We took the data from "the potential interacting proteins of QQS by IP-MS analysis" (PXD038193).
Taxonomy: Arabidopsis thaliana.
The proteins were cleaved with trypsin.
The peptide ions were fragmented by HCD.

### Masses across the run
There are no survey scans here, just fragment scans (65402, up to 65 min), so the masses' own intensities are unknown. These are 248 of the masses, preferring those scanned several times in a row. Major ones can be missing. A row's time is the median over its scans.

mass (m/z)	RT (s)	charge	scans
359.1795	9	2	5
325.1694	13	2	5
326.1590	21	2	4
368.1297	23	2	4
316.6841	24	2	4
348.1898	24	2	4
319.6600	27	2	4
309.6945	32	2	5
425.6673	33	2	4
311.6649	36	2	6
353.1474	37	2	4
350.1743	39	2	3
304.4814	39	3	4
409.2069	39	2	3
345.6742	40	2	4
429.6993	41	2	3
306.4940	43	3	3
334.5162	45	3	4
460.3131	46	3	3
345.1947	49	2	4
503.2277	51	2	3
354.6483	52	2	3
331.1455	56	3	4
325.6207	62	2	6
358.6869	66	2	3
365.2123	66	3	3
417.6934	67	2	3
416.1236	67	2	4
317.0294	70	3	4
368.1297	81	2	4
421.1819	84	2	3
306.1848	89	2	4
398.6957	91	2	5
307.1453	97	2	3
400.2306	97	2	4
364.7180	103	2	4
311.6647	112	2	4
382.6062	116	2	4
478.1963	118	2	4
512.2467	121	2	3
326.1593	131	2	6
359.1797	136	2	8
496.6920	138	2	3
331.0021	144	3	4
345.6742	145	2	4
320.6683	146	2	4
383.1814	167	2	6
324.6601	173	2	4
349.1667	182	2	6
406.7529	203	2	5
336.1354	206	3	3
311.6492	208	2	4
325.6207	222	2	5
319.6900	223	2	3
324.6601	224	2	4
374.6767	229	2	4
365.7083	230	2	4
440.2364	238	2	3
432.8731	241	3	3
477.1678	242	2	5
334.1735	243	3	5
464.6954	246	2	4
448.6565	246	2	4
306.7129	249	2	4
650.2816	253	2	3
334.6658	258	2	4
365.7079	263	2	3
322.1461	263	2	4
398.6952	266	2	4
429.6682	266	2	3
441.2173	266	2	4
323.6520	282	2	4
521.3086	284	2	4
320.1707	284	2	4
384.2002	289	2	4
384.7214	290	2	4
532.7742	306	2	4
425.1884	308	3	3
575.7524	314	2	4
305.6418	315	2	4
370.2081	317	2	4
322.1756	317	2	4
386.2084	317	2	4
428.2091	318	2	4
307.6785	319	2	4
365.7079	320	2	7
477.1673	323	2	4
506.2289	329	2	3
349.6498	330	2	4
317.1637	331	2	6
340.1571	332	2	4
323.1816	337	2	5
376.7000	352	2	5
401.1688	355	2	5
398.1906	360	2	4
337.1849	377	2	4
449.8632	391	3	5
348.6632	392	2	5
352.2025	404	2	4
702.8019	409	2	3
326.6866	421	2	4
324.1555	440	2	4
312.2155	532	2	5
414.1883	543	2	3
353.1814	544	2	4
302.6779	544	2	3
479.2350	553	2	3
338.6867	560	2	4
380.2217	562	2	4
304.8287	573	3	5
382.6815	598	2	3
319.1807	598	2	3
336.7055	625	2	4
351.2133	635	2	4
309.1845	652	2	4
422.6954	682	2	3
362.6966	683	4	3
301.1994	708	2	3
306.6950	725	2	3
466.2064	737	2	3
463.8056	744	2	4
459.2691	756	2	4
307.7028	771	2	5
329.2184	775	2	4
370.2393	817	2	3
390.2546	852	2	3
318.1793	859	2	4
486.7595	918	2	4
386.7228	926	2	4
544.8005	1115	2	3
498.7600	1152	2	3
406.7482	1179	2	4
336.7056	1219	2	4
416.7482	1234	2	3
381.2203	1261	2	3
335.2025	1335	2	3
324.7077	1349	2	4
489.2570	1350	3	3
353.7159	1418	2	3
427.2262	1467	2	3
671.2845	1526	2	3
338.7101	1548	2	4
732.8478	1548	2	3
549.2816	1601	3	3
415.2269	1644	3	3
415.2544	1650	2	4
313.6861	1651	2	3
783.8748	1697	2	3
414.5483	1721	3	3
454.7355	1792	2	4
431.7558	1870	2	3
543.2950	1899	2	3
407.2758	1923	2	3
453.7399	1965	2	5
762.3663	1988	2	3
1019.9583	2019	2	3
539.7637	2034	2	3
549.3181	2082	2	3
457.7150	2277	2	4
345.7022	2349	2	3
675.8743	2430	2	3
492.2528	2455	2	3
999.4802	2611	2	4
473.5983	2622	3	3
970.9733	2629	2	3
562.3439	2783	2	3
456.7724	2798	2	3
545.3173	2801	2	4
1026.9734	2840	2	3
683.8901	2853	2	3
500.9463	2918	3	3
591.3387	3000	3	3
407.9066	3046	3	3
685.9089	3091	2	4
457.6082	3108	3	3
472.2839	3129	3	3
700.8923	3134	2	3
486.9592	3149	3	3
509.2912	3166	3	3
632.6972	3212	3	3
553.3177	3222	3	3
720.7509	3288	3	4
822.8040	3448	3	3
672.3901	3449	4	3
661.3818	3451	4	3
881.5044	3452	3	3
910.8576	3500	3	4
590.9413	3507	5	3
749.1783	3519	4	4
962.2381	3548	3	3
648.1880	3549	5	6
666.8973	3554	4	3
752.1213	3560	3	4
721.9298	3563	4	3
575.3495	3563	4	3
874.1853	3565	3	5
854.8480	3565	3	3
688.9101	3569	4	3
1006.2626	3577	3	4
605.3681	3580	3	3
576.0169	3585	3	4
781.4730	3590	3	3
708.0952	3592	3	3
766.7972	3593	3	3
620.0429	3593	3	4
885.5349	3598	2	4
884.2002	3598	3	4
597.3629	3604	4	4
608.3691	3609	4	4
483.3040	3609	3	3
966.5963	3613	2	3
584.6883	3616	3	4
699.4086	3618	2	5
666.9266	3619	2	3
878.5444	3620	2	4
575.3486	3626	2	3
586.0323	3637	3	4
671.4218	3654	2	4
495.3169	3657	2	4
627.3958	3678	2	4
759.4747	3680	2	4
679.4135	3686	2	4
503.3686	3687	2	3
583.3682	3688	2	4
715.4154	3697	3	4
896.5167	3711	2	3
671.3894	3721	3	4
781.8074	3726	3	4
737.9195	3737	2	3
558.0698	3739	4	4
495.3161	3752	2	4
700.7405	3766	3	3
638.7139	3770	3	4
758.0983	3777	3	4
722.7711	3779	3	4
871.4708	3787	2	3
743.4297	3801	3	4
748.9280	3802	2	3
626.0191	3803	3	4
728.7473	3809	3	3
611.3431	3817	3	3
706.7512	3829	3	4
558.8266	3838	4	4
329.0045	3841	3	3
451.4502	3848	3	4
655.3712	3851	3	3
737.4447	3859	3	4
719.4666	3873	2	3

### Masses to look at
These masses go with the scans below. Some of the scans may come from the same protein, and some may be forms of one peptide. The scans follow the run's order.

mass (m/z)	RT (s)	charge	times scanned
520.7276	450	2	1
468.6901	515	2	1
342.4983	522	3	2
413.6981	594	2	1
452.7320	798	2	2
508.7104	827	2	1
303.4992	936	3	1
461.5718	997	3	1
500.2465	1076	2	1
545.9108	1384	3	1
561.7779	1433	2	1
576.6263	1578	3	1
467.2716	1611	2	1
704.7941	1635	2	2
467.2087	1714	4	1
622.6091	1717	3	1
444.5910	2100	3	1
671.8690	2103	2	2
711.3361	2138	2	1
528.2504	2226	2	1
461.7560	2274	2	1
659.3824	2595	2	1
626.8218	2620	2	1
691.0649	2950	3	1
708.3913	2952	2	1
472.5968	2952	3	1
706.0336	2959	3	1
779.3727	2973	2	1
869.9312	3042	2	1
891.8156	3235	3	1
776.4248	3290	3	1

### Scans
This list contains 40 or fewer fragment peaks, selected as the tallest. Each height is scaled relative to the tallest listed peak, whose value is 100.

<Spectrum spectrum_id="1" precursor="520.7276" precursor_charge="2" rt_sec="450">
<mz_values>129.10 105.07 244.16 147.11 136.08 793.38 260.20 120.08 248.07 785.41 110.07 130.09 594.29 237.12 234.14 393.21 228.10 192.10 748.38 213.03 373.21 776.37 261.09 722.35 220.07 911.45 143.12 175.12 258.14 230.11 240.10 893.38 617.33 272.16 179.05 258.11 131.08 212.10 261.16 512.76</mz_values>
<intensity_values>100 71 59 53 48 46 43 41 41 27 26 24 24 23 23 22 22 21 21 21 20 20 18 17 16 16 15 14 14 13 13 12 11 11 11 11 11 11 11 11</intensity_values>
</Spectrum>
Interpreted peaks:
m/z 147.11: y(1) +K
m/z 234.14: y(2) +S
m/z 594.29: y(5) +SC[+57.0215]I
m/z 722.35: y(6) +Q
m/z 793.38: y(7) +A
m/z 248.07: b(2) +SC[+57.0215]
m/z 129.10: y(1)-18
m/z 130.09: y(1)-17
m/z 220.07: a(2)
Proposed peptide: SC[+57.0215]AQSC[+57.0215]ISK - 99%
From: Protein ROOT HAIR DEFECTIVE 3 (RHD3, P93042)

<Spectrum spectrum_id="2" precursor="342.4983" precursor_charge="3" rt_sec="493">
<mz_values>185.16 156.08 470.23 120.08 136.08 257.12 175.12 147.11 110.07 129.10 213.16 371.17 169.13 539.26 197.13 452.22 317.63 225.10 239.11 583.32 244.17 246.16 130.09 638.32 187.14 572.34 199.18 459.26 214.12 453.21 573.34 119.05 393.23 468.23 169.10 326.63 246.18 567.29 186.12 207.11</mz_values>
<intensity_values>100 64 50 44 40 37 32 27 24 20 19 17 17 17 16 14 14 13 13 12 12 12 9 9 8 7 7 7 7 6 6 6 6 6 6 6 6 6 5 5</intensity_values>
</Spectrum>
Interpreted peaks:
m/z 175.12: y(1) +R
m/z 246.16: y(2) +A
m/z 393.23: y(3) +F
m/z 567.29: y(5) +SS
m/z 638.32: y(6) +A
m/z 110.07: imm(H)
m/z 120.08: imm(F)
m/z 136.08: imm(Y)
Proposed peptide: YSHASSFAR - 99%
From: Arginase 2, chloroplastic/mitochondrial (ARGAH2, Q9ZPF5) (or a close relative)

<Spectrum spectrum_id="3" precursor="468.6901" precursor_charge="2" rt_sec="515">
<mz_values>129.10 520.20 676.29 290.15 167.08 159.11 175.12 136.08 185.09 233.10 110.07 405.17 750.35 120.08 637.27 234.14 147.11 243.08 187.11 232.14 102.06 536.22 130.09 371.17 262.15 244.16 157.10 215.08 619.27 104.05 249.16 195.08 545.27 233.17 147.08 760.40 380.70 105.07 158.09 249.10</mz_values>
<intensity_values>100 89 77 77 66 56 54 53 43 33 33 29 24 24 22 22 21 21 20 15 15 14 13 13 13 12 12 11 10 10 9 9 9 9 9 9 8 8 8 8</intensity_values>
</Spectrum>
Interpreted peaks:
m/z 175.12: y(1) +R
m/z 290.15: y(2) +D
m/z 405.17: y(3) +D
m/z 520.20: y(4) +D
m/z 619.27: y(5) +V
m/z 676.29: y(6) +G
m/z 158.09: y(1)-17
m/z 243.08: b(2)-18
m/z 102.06: a(1)
m/z 233.10: a(2)
m/z 104.05: imm(M)
Proposed peptide: EMGVDDDR - 99%
From: Arginase 2, chloroplastic/mitochondrial (ARGAH2, Q9ZPF5)

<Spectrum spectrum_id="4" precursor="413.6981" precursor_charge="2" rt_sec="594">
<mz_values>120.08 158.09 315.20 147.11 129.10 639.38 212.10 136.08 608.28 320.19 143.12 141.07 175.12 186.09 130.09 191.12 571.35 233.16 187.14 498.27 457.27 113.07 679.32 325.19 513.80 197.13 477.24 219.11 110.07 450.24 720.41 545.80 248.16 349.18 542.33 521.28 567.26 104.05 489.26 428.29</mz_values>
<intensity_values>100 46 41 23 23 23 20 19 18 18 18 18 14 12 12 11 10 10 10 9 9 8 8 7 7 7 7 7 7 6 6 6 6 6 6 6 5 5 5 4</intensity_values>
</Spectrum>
Interpreted peaks:
m/z 175.12: y(1) +R
m/z 349.18: y(3) +SS
m/z 477.24: y(4) +Q
m/z 608.28: y(5) +M
m/z 679.32: y(6) +A
m/z 219.11: b(2) +FA
m/z 158.09: y(1)-17
m/z 191.12: a(2)
m/z 104.05: imm(M)
m/z 120.08: imm(F)
Proposed peptide: FAMQSSR - 98%
From: hypothetical protein (AXX17_At5g56720, A0A178UDG0)

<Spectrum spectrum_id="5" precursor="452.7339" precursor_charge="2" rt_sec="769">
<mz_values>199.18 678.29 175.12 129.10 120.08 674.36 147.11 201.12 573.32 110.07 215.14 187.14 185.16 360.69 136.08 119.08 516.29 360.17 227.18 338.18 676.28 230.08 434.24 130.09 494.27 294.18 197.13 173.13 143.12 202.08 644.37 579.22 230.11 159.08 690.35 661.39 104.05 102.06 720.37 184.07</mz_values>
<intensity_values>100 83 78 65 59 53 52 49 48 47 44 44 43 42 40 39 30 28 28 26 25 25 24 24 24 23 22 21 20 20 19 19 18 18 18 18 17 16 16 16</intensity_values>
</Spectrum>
Interpreted peaks:
m/z 175.12: y(1) +R
m/z 644.37: y(5)
m/z 360.17: b(3) +MEV
m/z 102.06: imm(E)
m/z 104.05: imm(M)
Proposed peptide: MEVIEQR - 60%; or LIVEC[+57.0215]DR - 10%; or another sequence or form - 30%
The evidence is split between these peptides.
From: Alpha/beta-Hydrolases superfamily protein (MXI10.2, F4KA67), if the peptide is right

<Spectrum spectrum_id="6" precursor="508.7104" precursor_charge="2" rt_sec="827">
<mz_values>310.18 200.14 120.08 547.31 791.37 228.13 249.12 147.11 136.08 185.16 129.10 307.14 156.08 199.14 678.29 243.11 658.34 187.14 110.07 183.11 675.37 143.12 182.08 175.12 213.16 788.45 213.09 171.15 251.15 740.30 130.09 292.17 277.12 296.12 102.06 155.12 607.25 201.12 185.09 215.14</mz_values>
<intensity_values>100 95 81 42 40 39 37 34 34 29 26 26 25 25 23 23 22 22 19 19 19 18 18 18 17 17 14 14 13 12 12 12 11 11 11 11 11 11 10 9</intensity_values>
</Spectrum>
Interpreted peaks:
m/z 156.08: y(1) +H
m/z 243.11: y(2) +S
m/z 740.30: y(6)
m/z 277.12: b(2) +FE
m/z 249.12: a(2)
m/z 102.06: imm(E)
m/z 110.07: imm(H)
m/z 120.08: imm(F)
m/z 136.08: imm(Y)
Proposed peptide: FEGNYYSH - 40%; or another sequence or form - 60%
From: Arginase 2, chloroplastic/mitochondrial (ARGAH2, Q9ZPF5), if the peptide is right

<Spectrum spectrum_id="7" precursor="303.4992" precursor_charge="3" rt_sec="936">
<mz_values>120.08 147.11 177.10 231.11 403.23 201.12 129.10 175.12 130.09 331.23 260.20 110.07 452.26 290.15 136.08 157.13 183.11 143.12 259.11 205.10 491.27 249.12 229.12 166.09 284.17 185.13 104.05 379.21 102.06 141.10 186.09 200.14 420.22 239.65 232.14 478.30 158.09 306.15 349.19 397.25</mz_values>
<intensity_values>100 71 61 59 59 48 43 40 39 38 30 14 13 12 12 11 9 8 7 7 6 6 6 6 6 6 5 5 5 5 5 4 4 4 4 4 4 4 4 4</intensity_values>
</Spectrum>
Interpreted peaks:
m/z 147.11: y(1) +K
m/z 284.17: y(2) +H
m/z 452.26: y(4) +PA
m/z 229.12: b(2) +DL
m/z 129.10: y(1)-18
m/z 130.09: y(1)-17
m/z 201.12: a(2)
m/z 306.15: internal PAH
m/z 110.07: imm(H)
Proposed peptide: DLDLPAHK - 95%
From: Protein ROOT HAIR DEFECTIVE 3 (RHD3, P93042) (or a close relative)

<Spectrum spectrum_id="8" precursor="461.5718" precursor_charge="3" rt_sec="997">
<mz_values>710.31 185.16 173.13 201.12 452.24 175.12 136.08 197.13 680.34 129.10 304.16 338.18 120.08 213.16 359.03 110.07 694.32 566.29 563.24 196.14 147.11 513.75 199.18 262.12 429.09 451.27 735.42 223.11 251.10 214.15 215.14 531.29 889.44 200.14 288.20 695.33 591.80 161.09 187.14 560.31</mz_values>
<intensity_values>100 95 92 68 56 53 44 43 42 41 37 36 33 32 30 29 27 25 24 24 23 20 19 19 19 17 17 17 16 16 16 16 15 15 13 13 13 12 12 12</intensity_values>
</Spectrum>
Interpreted peaks:
m/z 175.12: y(1) +R
m/z 288.20: y(2) +I
m/z 531.29: y(4) +NE
m/z 889.44: y(8)
m/z 513.75: y(9)^2+ +H
m/z 591.80: y(11)^2+ +VG
m/z 201.12: b(2) +SL
m/z 173.13: a(2)
m/z 110.07: imm(H)
Proposed peptide: SLVGHGDSVNEIR - 99%
From: Polycomb group protein FERTILIZATION-INDEPENDENT ENDOSPERM (FIE, Q9LT47)

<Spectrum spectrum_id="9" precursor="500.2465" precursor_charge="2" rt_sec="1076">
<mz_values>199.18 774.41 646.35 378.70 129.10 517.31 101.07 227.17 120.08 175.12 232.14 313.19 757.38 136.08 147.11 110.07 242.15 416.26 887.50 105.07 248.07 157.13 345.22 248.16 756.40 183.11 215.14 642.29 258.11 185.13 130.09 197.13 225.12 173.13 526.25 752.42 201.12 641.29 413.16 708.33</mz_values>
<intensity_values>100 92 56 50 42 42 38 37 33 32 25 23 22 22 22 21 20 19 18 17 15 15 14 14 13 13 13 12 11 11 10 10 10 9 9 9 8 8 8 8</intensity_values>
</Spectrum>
Interpreted peaks:
m/z 147.11: y(1) +K
m/z 248.16: y(2) +T
m/z 526.25: y(4) +YD
m/z 752.42: y(6) +LI
m/z 248.07: b(2) +SC[+57.0215]
m/z 129.10: y(1)-18
m/z 130.09: y(1)-17
m/z 136.08: imm(Y)
Proposed peptide: SC[+57.0215]LIYDTK - 90%
From: Protein LURP-one-related 12 (At3g15810, Q9LVZ8)

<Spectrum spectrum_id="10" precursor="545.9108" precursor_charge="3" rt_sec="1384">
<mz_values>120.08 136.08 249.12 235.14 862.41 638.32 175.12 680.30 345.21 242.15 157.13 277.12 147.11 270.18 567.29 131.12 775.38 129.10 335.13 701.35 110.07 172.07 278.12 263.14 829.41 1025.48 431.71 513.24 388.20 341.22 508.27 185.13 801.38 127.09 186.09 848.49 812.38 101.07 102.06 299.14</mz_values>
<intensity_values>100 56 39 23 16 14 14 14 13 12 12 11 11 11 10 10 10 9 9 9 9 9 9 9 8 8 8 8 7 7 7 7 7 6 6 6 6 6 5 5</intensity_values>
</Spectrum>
Relative to scan 2, this peptide measures about 610.24 Da heavier. Recurring here: that scan's y(1), y(5) and y(6).
Interpreted peaks:
m/z 175.12: y(1) +R
m/z 567.29: y(5)
m/z 638.32: y(6) +A
m/z 775.38: y(7) +H
m/z 388.20: y(7)^2+
m/z 862.41: y(8) +S
m/z 431.71: y(8)^2+
m/z 1025.48: y(9) +Y
m/z 513.24: y(9)^2+
m/z 680.30: y(12)^2+ +GNY
m/z 277.12: b(2) +FE
m/z 249.12: a(2)
m/z 172.07: internal GN
m/z 335.13: internal GNY
m/z 102.06: imm(E)
m/z 110.07: imm(H)
m/z 120.08: imm(F)
m/z 136.08: imm(Y)
Proposed peptide: FEGNYYSHASSFAR - 99%
From: Arginase 2, chloroplastic/mitochondrial (ARGAH2, Q9ZPF5)

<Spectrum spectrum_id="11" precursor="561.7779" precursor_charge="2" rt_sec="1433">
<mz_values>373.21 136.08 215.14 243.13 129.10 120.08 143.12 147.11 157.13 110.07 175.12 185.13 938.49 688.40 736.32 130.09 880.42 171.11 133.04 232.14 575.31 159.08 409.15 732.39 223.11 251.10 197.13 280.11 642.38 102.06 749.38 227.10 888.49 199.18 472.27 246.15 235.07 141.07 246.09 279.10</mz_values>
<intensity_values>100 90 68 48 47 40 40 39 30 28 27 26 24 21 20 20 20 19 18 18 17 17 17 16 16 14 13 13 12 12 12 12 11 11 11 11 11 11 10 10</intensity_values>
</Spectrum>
Interpreted peaks:
m/z 147.11: y(1) +K
m/z 373.21: y(3) +PE
m/z 472.27: y(4) +V
m/z 749.38: y(6) +NY
m/z 880.42: y(7) +M
m/z 243.13: b(2) +LE
m/z 129.10: y(1)-18
m/z 130.09: y(1)-17
m/z 215.14: a(2)
m/z 197.13: internal VP
m/z 227.10: internal PE
m/z 246.09: internal MN
m/z 409.15: internal MNY
m/z 102.06: imm(E)
m/z 136.08: imm(Y)
Proposed peptide: LEMNYVPEK - 85%; or another sequence or form - 15%

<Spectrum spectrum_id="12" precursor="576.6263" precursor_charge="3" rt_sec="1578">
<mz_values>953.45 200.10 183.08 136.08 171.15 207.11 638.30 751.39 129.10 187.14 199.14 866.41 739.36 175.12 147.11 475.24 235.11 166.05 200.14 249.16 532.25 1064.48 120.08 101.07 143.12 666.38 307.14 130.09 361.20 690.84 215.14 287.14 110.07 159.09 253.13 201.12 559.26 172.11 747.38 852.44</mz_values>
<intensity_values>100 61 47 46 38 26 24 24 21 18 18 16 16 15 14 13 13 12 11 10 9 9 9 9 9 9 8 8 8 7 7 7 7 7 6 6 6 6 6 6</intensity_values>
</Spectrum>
Interpreted peaks:
m/z 147.11: y(1) +K
m/z 307.14: y(2) +C[+57.0215]
m/z 690.84: y(11)^2+
m/z 747.38: y(12)^2+ +L
m/z 235.11: b(2) +AY
m/z 129.10: y(1)-18
m/z 130.09: y(1)-17
m/z 207.11: a(2)
m/z 101.07: imm(Q)
m/z 136.08: imm(Y)
Proposed peptide: AYLYQEDKPLTVC[+57.0215]K - 90%
From: Protein LURP-one-related 12 (At3g15810, Q9LVZ8)
Likely also present: AQSDLYNWR (2+, m/z 576.78): y(1) 175.12, b(2) 200.10, b(3) 287.14, y(2) 361.20, y(3) 475.24, y(4) 638.30, y(5) 751.39, y(6) 866.41

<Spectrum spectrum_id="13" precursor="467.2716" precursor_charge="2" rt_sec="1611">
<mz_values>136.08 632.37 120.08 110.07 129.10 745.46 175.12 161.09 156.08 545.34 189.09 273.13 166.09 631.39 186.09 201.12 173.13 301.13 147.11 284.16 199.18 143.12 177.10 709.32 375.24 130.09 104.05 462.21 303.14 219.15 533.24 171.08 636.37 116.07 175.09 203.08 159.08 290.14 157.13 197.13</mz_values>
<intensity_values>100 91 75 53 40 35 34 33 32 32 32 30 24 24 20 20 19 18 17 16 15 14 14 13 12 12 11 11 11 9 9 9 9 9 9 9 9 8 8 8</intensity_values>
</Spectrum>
Interpreted peaks:
m/z 175.12: y(1) +R
m/z 375.24: y(3) +SL
m/z 545.34: y(5) +GI
m/z 632.37: y(6) +S
m/z 745.46: y(7) +L
m/z 189.09: b(2) +TS
m/z 171.08: b(2)-18
m/z 284.16: b(3)-18
m/z 161.09: a(2)
Proposed peptide: TSLSGISLR - 99%
From: hypothetical protein (AXX17_At5g56720, A0A178UDG0)

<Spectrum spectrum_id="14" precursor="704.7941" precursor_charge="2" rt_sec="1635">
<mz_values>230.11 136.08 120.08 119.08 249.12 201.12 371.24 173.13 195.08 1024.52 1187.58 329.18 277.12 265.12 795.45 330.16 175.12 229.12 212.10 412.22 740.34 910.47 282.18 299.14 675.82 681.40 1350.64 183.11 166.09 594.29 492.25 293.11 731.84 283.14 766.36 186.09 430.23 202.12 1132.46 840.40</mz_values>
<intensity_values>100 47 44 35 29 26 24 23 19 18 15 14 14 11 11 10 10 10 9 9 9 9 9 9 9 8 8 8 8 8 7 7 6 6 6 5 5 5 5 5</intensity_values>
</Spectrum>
Interpreted peaks:
m/z 166.09: y(1) +F
m/z 1132.46: y(10)
m/z 277.12: b(2) +FE
m/z 249.12: a(2)
m/z 120.08: imm(F)
m/z 136.08: imm(Y)
Proposed peptide: FEGNYYSHASSF - 35%; or another sequence or form - 65%
From: Arginase 2, chloroplastic/mitochondrial (ARGAH2, Q9ZPF5), if the peptide is right

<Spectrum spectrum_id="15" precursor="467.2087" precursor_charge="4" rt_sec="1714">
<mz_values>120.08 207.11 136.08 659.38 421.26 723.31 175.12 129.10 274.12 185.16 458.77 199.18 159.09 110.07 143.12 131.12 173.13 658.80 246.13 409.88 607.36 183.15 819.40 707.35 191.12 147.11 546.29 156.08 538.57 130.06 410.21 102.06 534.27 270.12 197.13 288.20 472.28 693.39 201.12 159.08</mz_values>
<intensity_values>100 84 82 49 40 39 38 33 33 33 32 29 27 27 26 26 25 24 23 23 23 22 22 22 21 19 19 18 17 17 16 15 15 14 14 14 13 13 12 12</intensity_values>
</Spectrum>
Interpreted peaks:
m/z 175.12: y(1) +R
m/z 288.20: y(2) +L
m/z 534.27: y(4) +DM
m/z 658.80: y(11)^2+
m/z 207.11: a(2)
m/z 102.06: imm(E)
m/z 110.07: imm(H)
m/z 120.08: imm(F)
m/z 159.09: imm(W)
Proposed peptide: SFEWGEDKESHDMLR - 90%
From: Stress-response A/B barrel domain-containing protein At5g22580 (At5g22580, Q9FK81)

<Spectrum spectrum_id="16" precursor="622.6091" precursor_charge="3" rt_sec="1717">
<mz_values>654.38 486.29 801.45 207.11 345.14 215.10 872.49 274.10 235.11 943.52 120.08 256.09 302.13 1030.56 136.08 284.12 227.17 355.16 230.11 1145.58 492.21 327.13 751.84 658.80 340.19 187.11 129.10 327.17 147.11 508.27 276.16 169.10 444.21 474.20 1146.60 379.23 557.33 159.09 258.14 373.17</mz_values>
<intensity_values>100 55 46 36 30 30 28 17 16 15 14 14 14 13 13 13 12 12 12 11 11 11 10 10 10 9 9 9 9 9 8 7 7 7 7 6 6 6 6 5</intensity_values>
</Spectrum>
Interpreted peaks:
m/z 444.21: y(7)^2+
m/z 658.80: y(11)^2+
m/z 751.84: y(12)^2+ +W
m/z 235.11: b(2) +SF
m/z 327.17: y(5)-18^2+
m/z 207.11: a(2)
m/z 120.08: imm(F)
m/z 159.09: imm(W)
Proposed peptide: SFEWGEDKESHDMLR - 90%
From: Stress-response A/B barrel domain-containing protein At5g22580 (At5g22580, Q9FK81)

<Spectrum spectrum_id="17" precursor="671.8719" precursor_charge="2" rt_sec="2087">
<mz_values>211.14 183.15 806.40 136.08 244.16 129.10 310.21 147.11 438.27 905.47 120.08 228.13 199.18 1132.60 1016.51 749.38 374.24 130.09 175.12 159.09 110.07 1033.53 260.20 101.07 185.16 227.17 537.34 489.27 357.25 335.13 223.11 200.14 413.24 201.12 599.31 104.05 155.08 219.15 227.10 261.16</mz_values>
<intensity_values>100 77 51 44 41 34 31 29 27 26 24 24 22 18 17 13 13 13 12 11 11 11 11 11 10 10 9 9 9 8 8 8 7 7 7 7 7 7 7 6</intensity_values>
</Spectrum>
Interpreted peaks:
m/z 147.11: y(1) +K
m/z 260.20: y(2) +L
m/z 374.24: y(3) +N
m/z 489.27: y(4) +D
m/z 749.38: y(6) +PY
m/z 806.40: y(7) +G
m/z 905.47: y(8) +V
m/z 1033.53: y(9) +Q
m/z 1132.60: y(10) +V
m/z 211.14: b(2) +PL
m/z 310.21: b(3) +V
m/z 438.27: b(4) +Q
m/z 537.34: b(5) +V
m/z 129.10: y(1)-18
m/z 130.09: y(1)-17
m/z 1016.51: y(9)-17
m/z 183.15: a(2)
m/z 155.08: internal GP
m/z 200.14: internal VQ-28
m/z 228.13: internal VQ
m/z 101.07: imm(Q)
m/z 136.08: imm(Y)
Proposed peptide: PLVQVGPYDNLK - 99%
From: Sucrose nonfermenting 4-like protein (SNF4, Q944A6)

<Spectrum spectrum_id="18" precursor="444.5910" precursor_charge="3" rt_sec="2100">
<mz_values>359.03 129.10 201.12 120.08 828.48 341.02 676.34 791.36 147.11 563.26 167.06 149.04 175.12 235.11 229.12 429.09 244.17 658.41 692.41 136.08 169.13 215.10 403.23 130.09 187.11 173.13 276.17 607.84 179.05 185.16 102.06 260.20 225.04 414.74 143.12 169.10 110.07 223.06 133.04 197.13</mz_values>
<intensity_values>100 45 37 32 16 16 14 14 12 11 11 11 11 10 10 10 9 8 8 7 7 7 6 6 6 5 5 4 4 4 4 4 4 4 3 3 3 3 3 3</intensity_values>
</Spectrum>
Interpreted peaks:
m/z 147.11: y(1) +K
m/z 260.20: y(2) +L
m/z 828.48: y(8)
m/z 414.74: y(8)^2+
m/z 229.12: b(2) +VE
m/z 129.10: y(1)-18
m/z 130.09: y(1)-17
m/z 607.84: y(11)-18^2+
m/z 201.12: a(2)
m/z 102.06: imm(E)
m/z 120.08: imm(F)
Proposed peptide: VEFKPESIAALK - 90%
From: Conserved oligomeric Golgi complex subunit 4 (COG4, Q8L838)

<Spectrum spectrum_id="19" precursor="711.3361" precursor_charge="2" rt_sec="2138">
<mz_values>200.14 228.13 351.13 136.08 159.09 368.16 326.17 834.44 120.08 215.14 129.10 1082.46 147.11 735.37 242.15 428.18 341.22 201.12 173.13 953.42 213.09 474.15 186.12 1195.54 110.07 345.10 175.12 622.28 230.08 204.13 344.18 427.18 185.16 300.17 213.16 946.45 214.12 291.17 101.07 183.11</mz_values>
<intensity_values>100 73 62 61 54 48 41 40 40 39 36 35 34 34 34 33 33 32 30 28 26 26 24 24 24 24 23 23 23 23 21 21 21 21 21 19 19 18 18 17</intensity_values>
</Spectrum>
Interpreted peaks:
m/z 147.11: y(1) +K
m/z 204.13: y(2) +G
m/z 622.28: y(6)
m/z 735.37: y(7) +L
m/z 834.44: y(8) +V
m/z 230.08: b(2) +DN
m/z 345.10: b(3) +D
m/z 474.15: b(4) +E
m/z 129.10: y(1)-18
m/z 186.12: y(2)-18
Proposed peptide: DNDEIVLMDATGK at M+1 - 99%
From: Protein LURP-one-related 12 (At3g15810, Q9LVZ8)

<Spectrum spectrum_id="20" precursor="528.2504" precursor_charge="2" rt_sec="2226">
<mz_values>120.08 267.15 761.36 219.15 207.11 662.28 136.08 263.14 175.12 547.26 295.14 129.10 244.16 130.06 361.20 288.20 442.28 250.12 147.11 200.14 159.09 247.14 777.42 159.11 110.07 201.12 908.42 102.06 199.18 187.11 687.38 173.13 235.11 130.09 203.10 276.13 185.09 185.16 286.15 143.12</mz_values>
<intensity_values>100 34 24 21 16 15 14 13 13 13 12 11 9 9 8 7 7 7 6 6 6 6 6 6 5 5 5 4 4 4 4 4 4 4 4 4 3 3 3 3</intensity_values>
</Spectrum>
Interpreted peaks:
m/z 175.12: y(1) +R
m/z 361.20: y(2) +W
m/z 547.26: y(4) +GE
m/z 662.28: y(5) +D
m/z 761.36: y(6) +V
m/z 908.42: y(7) +F
m/z 295.14: b(2) +FF
m/z 267.15: a(2)
m/z 219.15: internal FV-28
m/z 247.14: internal FV
m/z 102.06: imm(E)
m/z 120.08: imm(F)
m/z 159.09: imm(W)
Proposed peptide: FFVDGEWR - 99%
From: Sucrose nonfermenting 4-like protein (SNF4, Q944A6)

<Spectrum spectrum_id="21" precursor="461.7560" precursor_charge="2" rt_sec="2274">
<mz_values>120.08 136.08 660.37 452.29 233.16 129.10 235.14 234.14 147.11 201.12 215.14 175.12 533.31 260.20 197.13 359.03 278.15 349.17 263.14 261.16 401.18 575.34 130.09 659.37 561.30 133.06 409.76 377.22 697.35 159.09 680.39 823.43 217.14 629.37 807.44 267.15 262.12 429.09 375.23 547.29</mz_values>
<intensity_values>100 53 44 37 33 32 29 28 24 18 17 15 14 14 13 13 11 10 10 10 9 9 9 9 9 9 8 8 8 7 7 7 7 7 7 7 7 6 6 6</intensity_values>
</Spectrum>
Interpreted peaks:
m/z 147.11: y(1) +K
m/z 260.20: y(2) +L
m/z 375.23: y(3) +D
m/z 561.30: y(4) +W
m/z 660.37: y(5) +V
m/z 823.43: y(6) +Y
m/z 263.14: b(2) +VY
m/z 129.10: y(1)-18
m/z 130.09: y(1)-17
m/z 235.14: a(2)
m/z 401.18: internal VWD
m/z 136.08: imm(Y)
m/z 159.09: imm(W)
Proposed peptide: VYVWDLK - 99%
From: Polycomb group protein FERTILIZATION-INDEPENDENT ENDOSPERM (FIE, Q9LT47)

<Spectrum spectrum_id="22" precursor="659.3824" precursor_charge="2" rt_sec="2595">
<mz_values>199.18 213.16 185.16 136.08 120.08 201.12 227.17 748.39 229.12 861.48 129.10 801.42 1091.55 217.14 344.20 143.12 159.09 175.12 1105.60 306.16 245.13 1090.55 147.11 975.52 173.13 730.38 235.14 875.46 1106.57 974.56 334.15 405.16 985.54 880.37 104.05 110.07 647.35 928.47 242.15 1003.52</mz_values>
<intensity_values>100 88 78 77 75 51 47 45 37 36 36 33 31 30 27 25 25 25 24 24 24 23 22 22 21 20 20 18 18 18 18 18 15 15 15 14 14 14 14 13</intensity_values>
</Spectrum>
Interpreted peaks:
m/z 175.12: y(1) +R
m/z 647.35: y(6)
m/z 748.39: y(7) +T
m/z 861.48: y(8) +L
m/z 974.56: y(9) +L
m/z 1105.60: y(10) +M
m/z 213.16: b(2) +LV
m/z 344.20: b(3) +M
m/z 730.38: y(7)-18
m/z 185.16: a(2)
m/z 104.05: imm(M)
Proposed peptide: LVMLLTNSASIR - 99%
From: Lysine--tRNA ligase, chloroplastic/mitochondrial (OVA5, Q9LJE2)

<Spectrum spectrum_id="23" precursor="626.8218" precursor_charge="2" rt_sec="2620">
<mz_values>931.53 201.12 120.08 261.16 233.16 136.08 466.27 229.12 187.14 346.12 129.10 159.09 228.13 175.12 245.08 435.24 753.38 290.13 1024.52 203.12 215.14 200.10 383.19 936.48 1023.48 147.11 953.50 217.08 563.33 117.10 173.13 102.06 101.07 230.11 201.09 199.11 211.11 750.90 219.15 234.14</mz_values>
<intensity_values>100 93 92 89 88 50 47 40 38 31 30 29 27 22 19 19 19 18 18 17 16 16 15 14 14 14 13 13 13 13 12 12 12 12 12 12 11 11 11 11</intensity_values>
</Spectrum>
Interpreted peaks:
m/z 147.11: y(1) +K
m/z 234.14: y(2) +S
m/z 753.38: y(6)
m/z 953.50: y(8) +TV
m/z 1024.52: y(9) +A
m/z 229.12: b(2) +DI
m/z 129.10: y(1)-18
m/z 211.11: b(2)-18
m/z 383.19: b(4)-18
m/z 201.12: a(2)
m/z 101.07: imm(Q)
m/z 136.08: imm(Y)
Proposed peptide: DIATVLDQYSK - 99%
From: Uridine kinase-like protein 3 (UKL3, Q8VYB2)

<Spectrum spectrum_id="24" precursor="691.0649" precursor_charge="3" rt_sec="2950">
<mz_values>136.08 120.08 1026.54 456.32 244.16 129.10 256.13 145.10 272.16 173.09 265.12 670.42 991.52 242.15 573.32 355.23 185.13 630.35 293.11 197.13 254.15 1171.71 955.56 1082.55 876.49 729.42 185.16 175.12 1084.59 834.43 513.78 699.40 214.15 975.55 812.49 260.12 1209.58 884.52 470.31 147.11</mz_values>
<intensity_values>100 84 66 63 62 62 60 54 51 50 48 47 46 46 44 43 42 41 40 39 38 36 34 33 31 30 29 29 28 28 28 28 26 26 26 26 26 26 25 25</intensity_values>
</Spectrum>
Interpreted peaks:
m/z 147.11: y(1) +K
m/z 456.32: y(4) +PVL
m/z 1171.71: y(11)
m/z 129.10: y(1)-18
m/z 256.13: b(3)-18
m/z 136.08: imm(Y)
Proposed peptide: SSVANDVVKPIYGSVVPVLK - 60%; or another sequence or form - 40%
From: Acid beta-fructofuranosidase 4, vacuolar (BFRUCT4, Q39041), if the peptide is right

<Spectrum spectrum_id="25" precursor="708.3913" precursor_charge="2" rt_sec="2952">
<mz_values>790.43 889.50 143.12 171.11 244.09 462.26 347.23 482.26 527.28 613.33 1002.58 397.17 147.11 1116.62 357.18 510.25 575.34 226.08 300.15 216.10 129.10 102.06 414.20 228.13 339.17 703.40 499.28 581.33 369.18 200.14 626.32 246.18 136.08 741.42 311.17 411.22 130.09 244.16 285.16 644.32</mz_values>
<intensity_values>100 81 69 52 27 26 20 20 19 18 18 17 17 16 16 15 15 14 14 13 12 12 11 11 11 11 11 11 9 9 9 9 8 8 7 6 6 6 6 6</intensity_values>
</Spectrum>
Interpreted peaks:
m/z 147.11: y(1) +K
m/z 246.18: y(2) +V
m/z 347.23: y(3) +T
m/z 462.26: y(4) +D
m/z 575.34: y(5) +I
m/z 703.40: y(6) +Q
m/z 790.43: y(7) +S
m/z 889.50: y(8) +V
m/z 1002.58: y(9) +L
m/z 1116.62: y(10) +N
m/z 171.11: b(2) +GL
m/z 300.15: b(3) +E
m/z 414.20: b(4) +N
m/z 527.28: b(5) +L
m/z 129.10: y(1)-18
m/z 130.09: y(1)-17
m/z 397.17: b(4)-17
m/z 510.25: b(5)-17
m/z 143.12: a(2)
m/z 499.28: a(5)
m/z 200.14: internal NL-28
m/z 216.10: internal SQ
m/z 226.08: internal EN-18
m/z 228.13: internal NL
m/z 244.09: internal EN
m/z 339.17: internal LEN-18
m/z 357.18: internal LEN
m/z 102.06: imm(E)
Proposed peptide: GLENLVSQIDTVK - 99%
From: Stress-response A/B barrel domain-containing protein At5g22580 (At5g22580, Q9FK81)

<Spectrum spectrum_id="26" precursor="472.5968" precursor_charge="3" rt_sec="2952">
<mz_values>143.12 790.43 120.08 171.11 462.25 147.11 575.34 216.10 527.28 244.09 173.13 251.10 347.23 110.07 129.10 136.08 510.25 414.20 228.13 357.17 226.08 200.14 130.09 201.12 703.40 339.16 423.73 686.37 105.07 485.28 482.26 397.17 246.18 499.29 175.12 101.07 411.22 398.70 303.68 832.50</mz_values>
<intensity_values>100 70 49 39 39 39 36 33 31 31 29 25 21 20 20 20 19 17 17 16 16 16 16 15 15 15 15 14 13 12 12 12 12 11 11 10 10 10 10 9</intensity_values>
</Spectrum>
The same neutral mass as scan 25, in a different charge state and at about the same time. Shared peaks include scan 25's b(5), y(1), y(2), y(3), y(4), y(5), y(6) and y(7).
Interpreted peaks:
m/z 147.11: y(1) +K
m/z 246.18: y(2) +V
m/z 347.23: y(3) +T
m/z 462.25: y(4) +D
m/z 575.34: y(5) +I
m/z 703.40: y(6) +Q
m/z 790.43: y(7) +S
m/z 171.11: b(2) +GL
m/z 414.20: b(4) +EN
m/z 527.28: b(5) +L
m/z 129.10: y(1)-18
m/z 130.09: y(1)-17
m/z 686.37: y(6)-17
m/z 397.17: b(4)-17
m/z 510.25: b(5)-17
m/z 143.12: a(2)
m/z 499.29: a(5)
m/z 173.13: internal TV-28
m/z 200.14: internal NL-28
m/z 201.12: internal TV
m/z 216.10: internal SQ
m/z 226.08: internal EN-18
m/z 228.13: internal NL
m/z 244.09: internal EN
m/z 339.16: internal LEN-18
m/z 357.17: internal LEN
m/z 101.07: imm(Q)
Proposed peptide: GLENLVSQIDTVK - 99%
From: Stress-response A/B barrel domain-containing protein At5g22580 (At5g22580, Q9FK81)

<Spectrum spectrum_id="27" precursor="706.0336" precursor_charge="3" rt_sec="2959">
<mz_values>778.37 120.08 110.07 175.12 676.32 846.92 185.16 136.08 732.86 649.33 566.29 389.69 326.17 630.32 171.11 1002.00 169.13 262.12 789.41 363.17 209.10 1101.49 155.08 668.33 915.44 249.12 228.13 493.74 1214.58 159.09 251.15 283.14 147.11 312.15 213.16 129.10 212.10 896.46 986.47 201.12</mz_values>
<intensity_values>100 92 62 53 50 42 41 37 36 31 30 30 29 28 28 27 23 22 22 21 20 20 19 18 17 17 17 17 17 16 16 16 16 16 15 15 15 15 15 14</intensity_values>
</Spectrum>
Interpreted peaks:
m/z 175.12: y(1) +R
m/z 566.29: y(4) +IYD
m/z 778.37: y(6) +PD
m/z 389.69: y(6)^2+
m/z 915.44: y(7) +H
m/z 986.47: y(8) +A
m/z 493.74: y(8)^2+
m/z 1101.49: y(9) +D
m/z 1214.58: y(10) +L
m/z 676.32: y(11)^2+ +H
m/z 732.86: y(12)^2+ +L
m/z 789.41: y(13)^2+ +I
m/z 846.92: y(14)^2+ +D
m/z 896.46: y(15)^2+ +V
m/z 630.32: y(16)^3+ +P
m/z 649.33: y(17)^3+ +G
m/z 1002.00: y(18)^2+ +G
m/z 668.33: y(18)^3+
m/z 171.11: b(2) +LG
m/z 228.13: b(3) +G
m/z 155.08: internal GP
m/z 209.10: internal AH
m/z 212.10: internal GGP
m/z 251.15: internal LH
m/z 312.15: internal PVD
m/z 326.17: internal PDI
m/z 110.07: imm(H)
m/z 136.08: imm(Y)
Proposed peptide: LGGPVDILHLDAHPDIYDR - 99%
From: Arginase 2, chloroplastic/mitochondrial (ARGAH2, Q9ZPF5)

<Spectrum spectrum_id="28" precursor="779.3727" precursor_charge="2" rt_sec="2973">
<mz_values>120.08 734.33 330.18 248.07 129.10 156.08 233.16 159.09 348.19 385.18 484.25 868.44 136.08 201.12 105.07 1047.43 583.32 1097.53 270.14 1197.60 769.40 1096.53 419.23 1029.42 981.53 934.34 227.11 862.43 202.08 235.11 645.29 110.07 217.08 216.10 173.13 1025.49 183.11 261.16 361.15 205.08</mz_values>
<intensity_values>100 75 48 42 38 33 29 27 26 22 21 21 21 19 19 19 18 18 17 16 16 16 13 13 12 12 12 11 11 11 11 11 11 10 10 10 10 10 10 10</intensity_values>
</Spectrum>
Interpreted peaks:
m/z 868.44: y(8)
m/z 981.53: y(9) +L
m/z 1197.60: y(11) +SE
m/z 248.07: b(2) +SC[+57.0215]
m/z 361.15: b(3) +L
m/z 129.10: y(1)-18
m/z 120.08: imm(F)
Proposed peptide: SC[+57.0215]LSELGELSSTFK - 90%
From: Conserved oligomeric Golgi complex subunit 4 (COG4, Q8L838)

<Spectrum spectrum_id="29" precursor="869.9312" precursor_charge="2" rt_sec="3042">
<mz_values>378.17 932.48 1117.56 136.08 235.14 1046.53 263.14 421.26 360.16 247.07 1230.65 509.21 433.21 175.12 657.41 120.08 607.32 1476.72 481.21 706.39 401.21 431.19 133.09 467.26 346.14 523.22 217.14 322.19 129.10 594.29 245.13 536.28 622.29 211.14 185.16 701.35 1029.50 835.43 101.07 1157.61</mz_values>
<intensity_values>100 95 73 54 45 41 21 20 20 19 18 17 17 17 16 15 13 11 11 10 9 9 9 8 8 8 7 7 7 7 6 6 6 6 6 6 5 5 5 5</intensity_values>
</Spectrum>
Interpreted peaks:
m/z 175.12: y(1) +R
m/z 322.19: y(2) +F
m/z 421.26: y(3) +V
m/z 536.28: y(4) +D
m/z 607.32: y(5) +A
m/z 706.39: y(6) +V
m/z 835.43: y(7) +E
m/z 932.48: y(8) +P
m/z 1046.53: y(9) +N
m/z 1117.56: y(10) +A
m/z 1230.65: y(11) +I
m/z 1476.72: y(13) +DM
m/z 263.14: b(2) +YV
m/z 378.17: b(3) +D
m/z 509.21: b(4) +M
m/z 622.29: b(5) +I
m/z 1029.50: y(9)-17
m/z 245.13: b(2)-18
m/z 360.16: b(3)-18
m/z 235.14: a(2)
m/z 481.21: a(4)
m/z 594.29: a(5)
m/z 247.07: internal DM
m/z 346.14: internal VDM
m/z 433.21: internal ADVF
m/z 120.08: imm(F)
m/z 136.08: imm(Y)
Proposed peptide: YVDMIANPEVADVFR - 99%
From: Lysine--tRNA ligase, chloroplastic/mitochondrial (OVA5, Q9LJE2)

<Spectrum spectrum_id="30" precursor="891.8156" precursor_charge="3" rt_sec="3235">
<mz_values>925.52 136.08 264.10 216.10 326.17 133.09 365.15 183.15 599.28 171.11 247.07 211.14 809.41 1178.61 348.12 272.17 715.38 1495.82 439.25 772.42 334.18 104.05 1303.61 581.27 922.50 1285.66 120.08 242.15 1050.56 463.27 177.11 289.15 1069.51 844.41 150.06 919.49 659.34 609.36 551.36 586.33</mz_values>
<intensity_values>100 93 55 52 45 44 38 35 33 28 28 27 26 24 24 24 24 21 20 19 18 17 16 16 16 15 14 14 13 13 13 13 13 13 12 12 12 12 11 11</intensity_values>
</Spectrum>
Interpreted peaks:
m/z 272.17: y(2) +PR
m/z 925.52: y(8)
m/z 463.27: y(8)^2+
m/z 1285.66: y(11) +C[+57.0215]SI
m/z 1495.82: y(13) +PI
m/z 599.28: b(6)
m/z 809.41: b(8) +PI
m/z 922.50: b(9) +L
m/z 1050.56: b(10) +Q
m/z 1178.61: b(11) +Q
m/z 581.27: b(6)-18
Proposed peptide: HSSSSLPILQQPIC[+57.0215]SIPLGTWVPR - 90%
From: Sucrose nonfermenting 4-like protein (SNF4, Q944A6)

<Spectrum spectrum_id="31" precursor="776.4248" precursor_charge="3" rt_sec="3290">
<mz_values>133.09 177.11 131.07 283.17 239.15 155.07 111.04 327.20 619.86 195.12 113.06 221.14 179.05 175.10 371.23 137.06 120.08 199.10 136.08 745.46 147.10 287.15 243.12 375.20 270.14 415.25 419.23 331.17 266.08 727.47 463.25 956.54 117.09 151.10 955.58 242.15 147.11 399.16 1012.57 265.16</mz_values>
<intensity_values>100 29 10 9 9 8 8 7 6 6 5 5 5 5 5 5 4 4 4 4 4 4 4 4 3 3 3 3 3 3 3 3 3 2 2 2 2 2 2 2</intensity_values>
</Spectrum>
Interpreted peaks:
m/z 147.11: y(1) +K
m/z 745.46: y(14)^2+
m/z 956.54: y(18)^2+
m/z 270.14: b(3)-18
m/z 136.08: imm(Y)
Proposed peptide: SSLQDGSYPQLLHLASLSGILK - 55%; or another sequence or form - 45%
From: Sucrose nonfermenting 4-like protein (SNF4, Q944A6), if the peptide is right

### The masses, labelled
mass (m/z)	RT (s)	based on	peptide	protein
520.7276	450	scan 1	SC[+57.0215]AQSC[+57.0215]ISK	RHD3
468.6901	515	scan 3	EMGVDDDR	ARGAH2
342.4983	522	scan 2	YSHASSFAR	ARGAH2 (or a close relative)
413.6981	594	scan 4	FAMQSSR	hypothetical protein (A0A178UDG0)
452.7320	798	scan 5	MEVIEQR (uncertain)	MXI10.2, if the peptide is right
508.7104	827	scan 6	FEGNYYSH (only a guess)	ARGAH2, if the peptide is right
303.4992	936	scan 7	DLDLPAHK	RHD3 (or a close relative)
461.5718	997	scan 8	SLVGHGDSVNEIR	FIE
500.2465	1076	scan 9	SC[+57.0215]LIYDTK	At3g15810
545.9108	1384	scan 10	FEGNYYSHASSFAR	ARGAH2
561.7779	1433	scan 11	LEMNYVPEK	-
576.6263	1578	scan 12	AYLYQEDKPLTVC[+57.0215]K	At3g15810
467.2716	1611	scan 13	TSLSGISLR	hypothetical protein (A0A178UDG0)
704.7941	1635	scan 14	FEGNYYSHASSF (only a guess)	ARGAH2, if the peptide is right
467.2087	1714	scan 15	SFEWGEDKESHDMLR	At5g22580
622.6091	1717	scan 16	SFEWGEDKESHDMLR	At5g22580
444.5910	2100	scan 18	VEFKPESIAALK	COG4
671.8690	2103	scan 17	PLVQVGPYDNLK	SNF4
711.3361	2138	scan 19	DNDEIVLMDATGK at M+1	At3g15810
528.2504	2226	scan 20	FFVDGEWR	SNF4
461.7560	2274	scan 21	VYVWDLK	FIE
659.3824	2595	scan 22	LVMLLTNSASIR	OVA5
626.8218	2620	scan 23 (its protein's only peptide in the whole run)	DIATVLDQYSK	UKL3 (rests on one peptide)
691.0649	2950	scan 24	SSVANDVVKPIYGSVVPVLK (uncertain)	BFRUCT4, if the peptide is right
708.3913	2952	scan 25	GLENLVSQIDTVK	At5g22580
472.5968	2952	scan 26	GLENLVSQIDTVK	At5g22580
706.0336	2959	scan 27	LGGPVDILHLDAHPDIYDR	ARGAH2
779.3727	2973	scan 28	SC[+57.0215]LSELGELSSTFK	COG4
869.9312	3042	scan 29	YVDMIANPEVADVFR	OVA5
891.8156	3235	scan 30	HSSSSLPILQQPIC[+57.0215]SIPLGTWVPR	SNF4
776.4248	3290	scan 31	SSLQDGSYPQLLHLASLSGILK (uncertain)	SNF4, if the peptide is right

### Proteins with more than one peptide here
- Scans 1 and 7: 2 peptides of Protein ROOT HAIR DEFECTIVE 3 (RHD3, P93042). These scans cover residues 274-281 and 402-410 of its 802 residues. 1 of the peptides could also come from a close relative.
- Scans 2, 3, 10 and 27: 4 peptides of Arginase 2, chloroplastic/mitochondrial (ARGAH2, Q9ZPF5). These scans cover residues 129-136 and 177-209 of its 344 residues. 1 of the peptides could also come from a close relative. Scans 6 and 14 may belong here too.
- Scans 4 and 13: 2 peptides of hypothetical protein (AXX17_At5g56720, A0A178UDG0). These scans cover residues 467-473 and 614-622 of its 646 residues.
- Scans 8 and 21: 2 peptides of Polycomb group protein FERTILIZATION-INDEPENDENT ENDOSPERM (FIE, Q9LT47). These scans cover residues 123-135 and 315-321 of its 369 residues.
- Scans 9, 12 and 19: 3 peptides of Protein LURP-one-related 12 (At3g15810, Q9LVZ8). These scans cover residues 24-37, 69-81 and 147-154 of its 220 residues.
- Scans 15, 16, 25 and 26: 2 peptides of Stress-response A/B barrel domain-containing protein At5g22580 (At5g22580, Q9FK81). These scans cover residues 26-53 of its 111 residues.
- Scans 17, 20 and 30: 3 peptides of Sucrose nonfermenting 4-like protein (SNF4, Q944A6). These scans cover residues 74-81, 263-274 and 322-345 of its 487 residues. Scan 31 may belong here too.
- Scans 18 and 28: 2 peptides of Conserved oligomeric Golgi complex subunit 4 (COG4, Q8L838). These scans cover residues 542-555 and 726-737 of its 738 residues.
- Scans 22 and 29: 2 peptides of Lysine--tRNA ligase, chloroplastic/mitochondrial (OVA5, Q9LJE2). These scans cover residues 239-253 and 579-590 of its 602 residues.